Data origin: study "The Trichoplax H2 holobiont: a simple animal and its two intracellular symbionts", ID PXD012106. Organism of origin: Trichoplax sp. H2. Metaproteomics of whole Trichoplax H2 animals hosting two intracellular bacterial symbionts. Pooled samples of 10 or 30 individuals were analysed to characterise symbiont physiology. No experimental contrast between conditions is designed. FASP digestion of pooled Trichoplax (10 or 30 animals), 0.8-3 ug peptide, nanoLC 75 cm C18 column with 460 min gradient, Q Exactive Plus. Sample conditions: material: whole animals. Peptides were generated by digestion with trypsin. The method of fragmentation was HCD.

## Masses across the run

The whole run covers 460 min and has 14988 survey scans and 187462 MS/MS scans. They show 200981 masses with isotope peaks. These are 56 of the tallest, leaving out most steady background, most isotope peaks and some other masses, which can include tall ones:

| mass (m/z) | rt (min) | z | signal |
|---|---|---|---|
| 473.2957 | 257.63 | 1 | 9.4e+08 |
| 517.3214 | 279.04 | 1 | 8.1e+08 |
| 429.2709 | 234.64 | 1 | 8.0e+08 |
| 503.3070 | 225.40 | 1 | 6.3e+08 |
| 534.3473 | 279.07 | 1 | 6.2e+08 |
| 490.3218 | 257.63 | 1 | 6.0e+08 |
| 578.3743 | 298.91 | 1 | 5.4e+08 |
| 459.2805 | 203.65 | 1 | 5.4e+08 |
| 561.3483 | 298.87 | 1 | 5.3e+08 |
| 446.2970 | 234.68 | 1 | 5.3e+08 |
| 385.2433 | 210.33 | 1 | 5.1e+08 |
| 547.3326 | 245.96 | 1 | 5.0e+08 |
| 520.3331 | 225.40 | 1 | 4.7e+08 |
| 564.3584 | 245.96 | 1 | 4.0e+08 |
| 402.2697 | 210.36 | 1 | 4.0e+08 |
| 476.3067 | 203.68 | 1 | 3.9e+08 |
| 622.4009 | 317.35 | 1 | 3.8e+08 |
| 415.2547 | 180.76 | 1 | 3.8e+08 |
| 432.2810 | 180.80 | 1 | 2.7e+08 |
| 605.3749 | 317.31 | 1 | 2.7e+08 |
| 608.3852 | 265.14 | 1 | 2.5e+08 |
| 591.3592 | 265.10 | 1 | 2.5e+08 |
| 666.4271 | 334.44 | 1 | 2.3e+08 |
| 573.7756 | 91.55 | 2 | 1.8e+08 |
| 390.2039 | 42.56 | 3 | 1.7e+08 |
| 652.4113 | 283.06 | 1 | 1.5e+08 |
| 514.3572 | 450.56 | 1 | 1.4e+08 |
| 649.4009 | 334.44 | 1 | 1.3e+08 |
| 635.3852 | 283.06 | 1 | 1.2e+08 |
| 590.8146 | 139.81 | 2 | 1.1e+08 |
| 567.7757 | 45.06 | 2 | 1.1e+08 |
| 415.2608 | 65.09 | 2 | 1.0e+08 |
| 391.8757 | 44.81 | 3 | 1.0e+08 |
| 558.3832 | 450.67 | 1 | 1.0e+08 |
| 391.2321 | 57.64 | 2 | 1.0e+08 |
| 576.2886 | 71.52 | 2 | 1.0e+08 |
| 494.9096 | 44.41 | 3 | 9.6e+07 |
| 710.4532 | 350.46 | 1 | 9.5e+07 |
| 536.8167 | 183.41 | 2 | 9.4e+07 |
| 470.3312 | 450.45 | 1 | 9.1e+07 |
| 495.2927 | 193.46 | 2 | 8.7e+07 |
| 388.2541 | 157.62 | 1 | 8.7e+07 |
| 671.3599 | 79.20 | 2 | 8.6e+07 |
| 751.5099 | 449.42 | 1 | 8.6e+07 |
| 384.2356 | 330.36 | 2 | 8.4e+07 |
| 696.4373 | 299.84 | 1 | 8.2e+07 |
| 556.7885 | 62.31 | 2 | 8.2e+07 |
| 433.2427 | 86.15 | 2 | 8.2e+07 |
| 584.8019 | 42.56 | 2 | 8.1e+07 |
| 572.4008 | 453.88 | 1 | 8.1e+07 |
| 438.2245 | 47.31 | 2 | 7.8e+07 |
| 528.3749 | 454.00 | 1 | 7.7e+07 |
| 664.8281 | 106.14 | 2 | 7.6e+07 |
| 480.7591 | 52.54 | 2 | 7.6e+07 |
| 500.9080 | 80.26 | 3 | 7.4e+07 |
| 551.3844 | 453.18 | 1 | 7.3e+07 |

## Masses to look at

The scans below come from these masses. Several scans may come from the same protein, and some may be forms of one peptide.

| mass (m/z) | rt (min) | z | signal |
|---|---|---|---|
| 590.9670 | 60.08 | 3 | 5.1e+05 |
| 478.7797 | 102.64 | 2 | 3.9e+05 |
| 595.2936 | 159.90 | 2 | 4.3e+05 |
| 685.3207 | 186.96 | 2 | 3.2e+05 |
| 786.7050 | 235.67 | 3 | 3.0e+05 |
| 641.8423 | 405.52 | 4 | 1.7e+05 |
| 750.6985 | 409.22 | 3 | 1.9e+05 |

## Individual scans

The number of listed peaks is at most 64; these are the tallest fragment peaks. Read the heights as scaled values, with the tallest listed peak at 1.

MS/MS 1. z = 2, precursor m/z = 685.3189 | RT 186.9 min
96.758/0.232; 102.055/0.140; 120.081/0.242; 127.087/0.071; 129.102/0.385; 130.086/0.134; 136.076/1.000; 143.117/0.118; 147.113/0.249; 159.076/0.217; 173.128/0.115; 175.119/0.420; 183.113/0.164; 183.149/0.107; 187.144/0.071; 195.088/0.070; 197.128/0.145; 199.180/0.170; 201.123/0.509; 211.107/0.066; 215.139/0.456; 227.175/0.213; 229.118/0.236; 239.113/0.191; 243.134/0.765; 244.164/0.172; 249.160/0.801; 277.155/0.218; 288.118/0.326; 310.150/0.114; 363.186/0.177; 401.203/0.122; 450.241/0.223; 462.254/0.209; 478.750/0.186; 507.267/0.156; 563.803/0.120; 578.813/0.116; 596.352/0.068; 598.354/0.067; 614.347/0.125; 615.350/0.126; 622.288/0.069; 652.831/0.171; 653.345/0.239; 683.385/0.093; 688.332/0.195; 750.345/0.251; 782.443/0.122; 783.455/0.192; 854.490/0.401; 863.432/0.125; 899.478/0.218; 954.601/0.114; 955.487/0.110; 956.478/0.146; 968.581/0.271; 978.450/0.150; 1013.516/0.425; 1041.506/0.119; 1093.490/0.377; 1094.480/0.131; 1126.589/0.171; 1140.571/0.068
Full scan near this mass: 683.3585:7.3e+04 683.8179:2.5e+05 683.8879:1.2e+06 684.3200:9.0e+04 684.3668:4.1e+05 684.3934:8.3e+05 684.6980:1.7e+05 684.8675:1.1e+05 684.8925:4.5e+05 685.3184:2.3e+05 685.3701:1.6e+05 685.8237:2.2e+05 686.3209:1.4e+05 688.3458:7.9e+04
Likeliest peptide: YLDDIQDNFAR
Probability correct: 0.90
Peak identities:
120.081: immonium F
136.076: immonium Y
175.119: y(1)
249.160: a(2)
277.155: b(2)
507.267: y(4)
622.288: y(5)
750.345: y(6)
863.432: y(7)
978.450: y(8)
1093.490: y(9)
Further peaks fit a co-eluting peptide: TGELLAVSPGVAPR (2+, m/z 683.89): b(2) 159.076, b(3) 288.118, b(4) 401.203, y(6) 596.352, y(7) 683.385, y(8) 782.443

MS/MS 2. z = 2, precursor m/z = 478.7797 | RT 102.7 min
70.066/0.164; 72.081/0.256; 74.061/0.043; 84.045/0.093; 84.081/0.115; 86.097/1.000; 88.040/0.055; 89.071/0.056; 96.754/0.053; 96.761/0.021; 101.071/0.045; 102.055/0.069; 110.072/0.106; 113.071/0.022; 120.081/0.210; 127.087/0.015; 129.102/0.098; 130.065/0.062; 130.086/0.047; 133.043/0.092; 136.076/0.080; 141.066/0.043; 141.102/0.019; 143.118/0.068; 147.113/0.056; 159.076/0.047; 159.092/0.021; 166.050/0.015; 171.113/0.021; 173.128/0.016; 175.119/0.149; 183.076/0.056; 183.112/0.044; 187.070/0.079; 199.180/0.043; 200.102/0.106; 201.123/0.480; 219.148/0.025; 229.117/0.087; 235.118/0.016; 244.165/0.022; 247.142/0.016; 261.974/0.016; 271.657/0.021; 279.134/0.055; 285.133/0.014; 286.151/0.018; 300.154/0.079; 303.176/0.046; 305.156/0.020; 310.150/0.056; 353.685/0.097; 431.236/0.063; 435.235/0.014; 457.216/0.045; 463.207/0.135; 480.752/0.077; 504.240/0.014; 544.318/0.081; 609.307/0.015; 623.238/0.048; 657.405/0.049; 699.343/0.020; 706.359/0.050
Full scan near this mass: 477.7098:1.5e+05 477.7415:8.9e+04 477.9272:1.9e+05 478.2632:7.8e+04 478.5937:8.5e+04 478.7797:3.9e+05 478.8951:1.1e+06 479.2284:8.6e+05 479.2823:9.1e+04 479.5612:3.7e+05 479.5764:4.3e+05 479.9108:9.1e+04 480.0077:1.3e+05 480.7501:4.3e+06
Likeliest peptide: GELLLQQR
Probability correct: 0.99
Peak identities:
84.045: immonium E-H2O
86.097: immonium L/I
101.071: immonium Q
102.055: immonium E
159.076: a(2)
175.119: y(1)
187.070: b(2)
286.151: y(2)-NH3
300.154: b(3)
303.176: y(2)
431.236: y(3)
544.318: y(4)
657.405: y(5)

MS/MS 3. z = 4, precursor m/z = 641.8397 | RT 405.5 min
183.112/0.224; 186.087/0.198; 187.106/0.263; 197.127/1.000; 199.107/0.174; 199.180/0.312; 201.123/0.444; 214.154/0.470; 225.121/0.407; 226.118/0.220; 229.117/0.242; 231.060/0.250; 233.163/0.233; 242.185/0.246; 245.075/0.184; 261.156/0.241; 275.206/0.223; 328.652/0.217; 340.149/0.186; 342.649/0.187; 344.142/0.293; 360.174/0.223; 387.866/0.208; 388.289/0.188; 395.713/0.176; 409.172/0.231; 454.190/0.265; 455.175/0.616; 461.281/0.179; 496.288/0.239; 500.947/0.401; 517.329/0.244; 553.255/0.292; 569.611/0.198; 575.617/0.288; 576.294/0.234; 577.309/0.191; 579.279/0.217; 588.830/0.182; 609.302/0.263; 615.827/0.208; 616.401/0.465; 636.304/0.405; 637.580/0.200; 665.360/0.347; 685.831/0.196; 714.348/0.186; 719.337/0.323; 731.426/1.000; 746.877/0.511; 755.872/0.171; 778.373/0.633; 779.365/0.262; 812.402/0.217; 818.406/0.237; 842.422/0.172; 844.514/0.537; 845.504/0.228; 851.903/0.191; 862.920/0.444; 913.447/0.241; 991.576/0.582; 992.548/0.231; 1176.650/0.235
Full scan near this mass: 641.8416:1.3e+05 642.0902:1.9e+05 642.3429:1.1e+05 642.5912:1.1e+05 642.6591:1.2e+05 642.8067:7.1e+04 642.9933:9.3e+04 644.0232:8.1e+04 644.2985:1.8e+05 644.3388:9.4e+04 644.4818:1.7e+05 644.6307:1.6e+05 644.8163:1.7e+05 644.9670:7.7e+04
Likeliest peptide: QLDDVPEHIQNVGQFLDVELKK
Probability correct: 0.90
Peak identities:
186.087: GQ internal
197.127: VP internal
201.123: LD-CO internal
214.154: a(2)
225.121: b(2)-NH3
229.117: LD internal
231.060: DD internal
233.163: FL-CO internal
242.185: LK internal
261.156: FL internal
275.206: y(2)
340.149: b(3)-NH3
344.142: LDD internal
388.289: y(3)
454.190: b(4)-H2O
455.175: b(4)-NH3
496.288: y(8) 2+
517.329: y(4)
553.255: b(5)-H2O
579.279: b(10)-H2O 2+
588.830: y(10) 2+
616.401: y(5)
636.304: b(11)-H2O 2+
637.580: parent-NH3 4+
665.360: y(17) 3+
685.831: b(12)-H2O 2+
714.348: b(13)-H2O 2+
731.426: y(6)
778.373: b(14)-H2O 2+
779.365: b(7)-H2O
844.514: y(7)
851.903: b(15)-H2O 2+
991.576: y(8)
1176.650: y(10)

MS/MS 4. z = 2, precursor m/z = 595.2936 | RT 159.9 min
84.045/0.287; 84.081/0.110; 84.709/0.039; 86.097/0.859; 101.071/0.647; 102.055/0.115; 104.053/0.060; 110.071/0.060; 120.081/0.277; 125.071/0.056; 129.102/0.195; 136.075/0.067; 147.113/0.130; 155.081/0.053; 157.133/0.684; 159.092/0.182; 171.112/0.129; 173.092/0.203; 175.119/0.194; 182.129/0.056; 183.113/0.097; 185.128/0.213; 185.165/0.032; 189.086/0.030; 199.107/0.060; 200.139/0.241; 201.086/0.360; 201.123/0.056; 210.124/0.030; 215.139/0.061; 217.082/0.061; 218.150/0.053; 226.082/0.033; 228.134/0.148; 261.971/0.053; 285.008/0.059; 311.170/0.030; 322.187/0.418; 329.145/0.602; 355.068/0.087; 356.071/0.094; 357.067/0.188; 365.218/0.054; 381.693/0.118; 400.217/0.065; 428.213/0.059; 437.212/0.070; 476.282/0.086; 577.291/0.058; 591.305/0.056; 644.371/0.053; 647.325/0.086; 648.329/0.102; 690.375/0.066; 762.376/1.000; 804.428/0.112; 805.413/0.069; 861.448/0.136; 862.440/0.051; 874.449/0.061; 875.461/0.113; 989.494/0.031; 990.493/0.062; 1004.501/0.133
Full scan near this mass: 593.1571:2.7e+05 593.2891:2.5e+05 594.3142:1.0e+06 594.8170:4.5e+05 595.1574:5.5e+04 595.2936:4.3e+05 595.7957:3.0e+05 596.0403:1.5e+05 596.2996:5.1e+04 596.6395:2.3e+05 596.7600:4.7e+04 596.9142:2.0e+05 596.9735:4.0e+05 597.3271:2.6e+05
Likeliest peptide: AEQVPLDDFR
Probability correct: 0.99
Peak identities:
84.045: immonium E-H2O
86.097: immonium L/I
101.071: immonium Q
102.055: immonium E
120.081: immonium F
173.092: a(2)
175.119: y(1)
200.139: QV-CO internal
201.086: b(2)
228.134: QV internal
322.187: y(2)
329.145: b(3)
381.693: y(6) 2+
400.217: a(4)
428.213: b(4)
437.212: y(3)
762.376: y(6)
861.448: y(7)
Further peaks fit a co-eluting peptide: TPWNVDTLSR (2+, m/z 594.80): b(2) 199.107, y(4) 476.282, y(5) 591.305, y(6) 690.375, y(8) 990.493

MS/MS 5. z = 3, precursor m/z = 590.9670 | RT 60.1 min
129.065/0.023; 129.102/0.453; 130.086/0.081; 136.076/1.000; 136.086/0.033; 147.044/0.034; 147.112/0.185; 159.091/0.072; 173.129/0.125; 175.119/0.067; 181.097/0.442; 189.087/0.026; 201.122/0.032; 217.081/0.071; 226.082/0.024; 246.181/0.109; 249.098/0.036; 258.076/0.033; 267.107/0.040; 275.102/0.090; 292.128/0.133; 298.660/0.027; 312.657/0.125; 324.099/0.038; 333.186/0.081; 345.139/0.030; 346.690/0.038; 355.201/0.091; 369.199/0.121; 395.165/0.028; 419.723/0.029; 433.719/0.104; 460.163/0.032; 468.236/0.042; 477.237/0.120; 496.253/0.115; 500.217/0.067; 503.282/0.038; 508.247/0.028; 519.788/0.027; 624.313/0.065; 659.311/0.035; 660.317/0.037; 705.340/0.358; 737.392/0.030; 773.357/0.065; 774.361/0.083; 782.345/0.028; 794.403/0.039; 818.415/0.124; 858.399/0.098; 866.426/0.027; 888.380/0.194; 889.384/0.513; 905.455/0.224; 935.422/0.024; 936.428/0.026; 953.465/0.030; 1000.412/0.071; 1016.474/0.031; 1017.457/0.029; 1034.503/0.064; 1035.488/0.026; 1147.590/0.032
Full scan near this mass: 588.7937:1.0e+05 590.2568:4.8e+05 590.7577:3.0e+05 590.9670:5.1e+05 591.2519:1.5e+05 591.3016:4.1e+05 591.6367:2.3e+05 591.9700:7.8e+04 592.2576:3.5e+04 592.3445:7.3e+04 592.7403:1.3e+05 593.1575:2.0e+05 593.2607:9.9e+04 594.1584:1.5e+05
Likeliest peptide: TKEHQLESLDSEQVK
Probability correct: 0.99
Peak identities:
129.102: y(1)-H2O
130.086: y(1)-NH3
147.112: y(1)
246.181: y(2)
312.657: b(5) 2+
345.139: SEQ internal
369.199: b(6) 2+
395.165: EHQ internal
433.719: b(7) 2+
460.163: DSEQ internal
468.236: b(8)-H2O 2+
477.237: b(8) 2+
496.253: b(4)
503.282: y(4)
508.247: EHQL internal
624.313: b(5)
705.340: y(6)
737.392: b(6)
818.415: y(7)
866.426: b(7)
905.455: y(8)
936.428: b(8)-NH3
953.465: b(8)
1016.474: y(9)-H2O
1017.457: y(9)-NH3
1034.503: y(9)
1147.590: y(10)

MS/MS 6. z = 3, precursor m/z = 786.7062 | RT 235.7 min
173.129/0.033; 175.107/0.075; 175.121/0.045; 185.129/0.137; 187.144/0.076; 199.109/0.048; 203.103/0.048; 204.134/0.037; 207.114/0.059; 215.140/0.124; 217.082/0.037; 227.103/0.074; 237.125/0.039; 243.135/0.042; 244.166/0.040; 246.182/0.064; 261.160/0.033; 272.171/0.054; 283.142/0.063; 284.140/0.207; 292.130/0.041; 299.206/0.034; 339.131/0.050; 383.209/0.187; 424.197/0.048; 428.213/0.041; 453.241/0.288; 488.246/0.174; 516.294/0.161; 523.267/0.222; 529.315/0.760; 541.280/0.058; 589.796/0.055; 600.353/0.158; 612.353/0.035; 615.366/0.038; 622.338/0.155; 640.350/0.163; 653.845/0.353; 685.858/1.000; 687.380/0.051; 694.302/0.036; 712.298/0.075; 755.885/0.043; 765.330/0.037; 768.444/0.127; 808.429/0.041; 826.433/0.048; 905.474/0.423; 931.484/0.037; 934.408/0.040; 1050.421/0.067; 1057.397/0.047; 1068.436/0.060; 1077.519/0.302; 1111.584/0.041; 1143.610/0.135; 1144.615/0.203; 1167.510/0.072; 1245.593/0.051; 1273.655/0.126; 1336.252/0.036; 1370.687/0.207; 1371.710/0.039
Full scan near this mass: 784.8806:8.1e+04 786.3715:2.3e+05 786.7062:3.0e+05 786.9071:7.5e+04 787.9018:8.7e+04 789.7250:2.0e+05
Likeliest peptide: YAGYEQPDGSVIGDPANVEFTK as its M+1 isotope
Probability correct: 0.85
Peak identities:
207.114: a(2)
292.130: b(3)
453.241: y(8) 2+
712.298: b(6)
808.429: y(7)
905.474: y(8)
1050.421: b(10)-H2O
1068.436: b(10)
1077.519: y(10)
1167.510: b(11)

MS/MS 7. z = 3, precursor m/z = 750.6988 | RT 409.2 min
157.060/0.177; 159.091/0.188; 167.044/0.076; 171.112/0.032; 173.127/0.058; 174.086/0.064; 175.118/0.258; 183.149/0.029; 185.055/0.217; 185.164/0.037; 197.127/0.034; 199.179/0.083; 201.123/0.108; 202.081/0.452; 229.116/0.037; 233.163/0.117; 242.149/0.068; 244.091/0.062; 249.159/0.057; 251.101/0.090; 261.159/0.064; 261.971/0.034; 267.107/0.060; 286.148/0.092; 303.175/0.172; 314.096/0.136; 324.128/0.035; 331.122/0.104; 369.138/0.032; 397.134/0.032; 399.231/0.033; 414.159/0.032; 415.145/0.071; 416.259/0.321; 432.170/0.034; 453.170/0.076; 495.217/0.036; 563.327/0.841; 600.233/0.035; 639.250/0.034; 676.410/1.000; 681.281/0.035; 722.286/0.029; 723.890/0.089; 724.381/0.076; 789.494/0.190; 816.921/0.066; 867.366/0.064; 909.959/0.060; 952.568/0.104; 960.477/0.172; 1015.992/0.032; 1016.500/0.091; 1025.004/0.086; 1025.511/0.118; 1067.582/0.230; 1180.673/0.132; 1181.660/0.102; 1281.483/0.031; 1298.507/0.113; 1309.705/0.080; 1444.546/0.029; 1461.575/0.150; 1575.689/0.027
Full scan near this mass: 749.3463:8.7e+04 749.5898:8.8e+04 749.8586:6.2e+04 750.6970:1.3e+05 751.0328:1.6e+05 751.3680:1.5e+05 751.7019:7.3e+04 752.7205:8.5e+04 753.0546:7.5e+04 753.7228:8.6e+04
Likeliest peptide: SNETWGEHEIDYILFIQR
Probability correct: 0.99
Peak identities:
159.091: immonium W
174.086: a(2)
175.118: y(1)
185.055: b(2)-NH3
201.123: ID-CO internal
202.081: b(2)
229.116: ID internal
233.163: LF-CO internal
242.149: IQ internal
244.091: NE internal
261.159: LF internal
267.107: EH internal
286.148: y(2)-NH3
303.175: y(2)
314.096: b(3)-NH3
324.128: GEH internal
331.122: b(3)
399.231: y(3)-NH3
414.159: b(4)-H2O
415.145: b(4)-NH3
416.259: y(3)
432.170: b(4)
453.170: GEHE internal
495.217: HEID internal
563.327: y(4)
600.233: b(5)-H2O
676.410: y(5)
722.286: b(12)-H2O 2+
723.890: y(11) 2+
789.494: y(6)
816.921: y(13) 2+
909.959: y(14) 2+
960.477: y(15) 2+
1015.992: y(16)-H2O 2+
1016.500: y(16)-NH3 2+
1025.004: y(16) 2+
1025.511: y(16) 2+ 13C
1067.582: y(8)
1180.673: y(9)
1281.483: b(11)-NH3
1298.507: b(11)
1309.705: y(10)
1444.546: b(12)-NH3
1461.575: b(12)

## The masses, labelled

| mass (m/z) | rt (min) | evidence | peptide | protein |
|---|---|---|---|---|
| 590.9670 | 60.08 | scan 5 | TKEHQLESLDSEQVK | isopentenyl-diphosphate Delta-isomerase (B3RQV5) |
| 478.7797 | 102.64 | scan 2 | GELLLQQR | isopentenyl-diphosphate Delta-isomerase (B3RQV5) |
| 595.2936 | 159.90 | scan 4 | AEQVPLDDFR | isopentenyl-diphosphate Delta-isomerase (B3RQV5) |
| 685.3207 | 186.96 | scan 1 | YLDDIQDNFAR | Amine oxidase (B3S9I2) |
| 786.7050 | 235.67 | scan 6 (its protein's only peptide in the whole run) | YAGYEQPDGSVIGDPANVEFTK as its M+1 isotope | Nitric oxide synthase (B3S994) (rests on one peptide) |
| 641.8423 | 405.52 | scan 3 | QLDDVPEHIQNVGQFLDVELKK | Amine oxidase (B3S9I2) |
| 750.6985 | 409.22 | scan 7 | SNETWGEHEIDYILFIQR | isopentenyl-diphosphate Delta-isomerase (B3RQV5) |

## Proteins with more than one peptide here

- Scans 1 and 3: 2 peptides of Amine oxidase (TRIADDRAFT_31591, B3S9I2, Trichoplax adhaerens). These scans cover residues 123-155 of its 477 residues.
- Scans 2, 4, 5 and 7: 4 peptides of isopentenyl-diphosphate Delta-isomerase (TRIADDRAFT_22592, B3RQV5, Trichoplax adhaerens). These scans cover residues 2-16, 64-71, 121-130 and 141-158 of its 232 residues.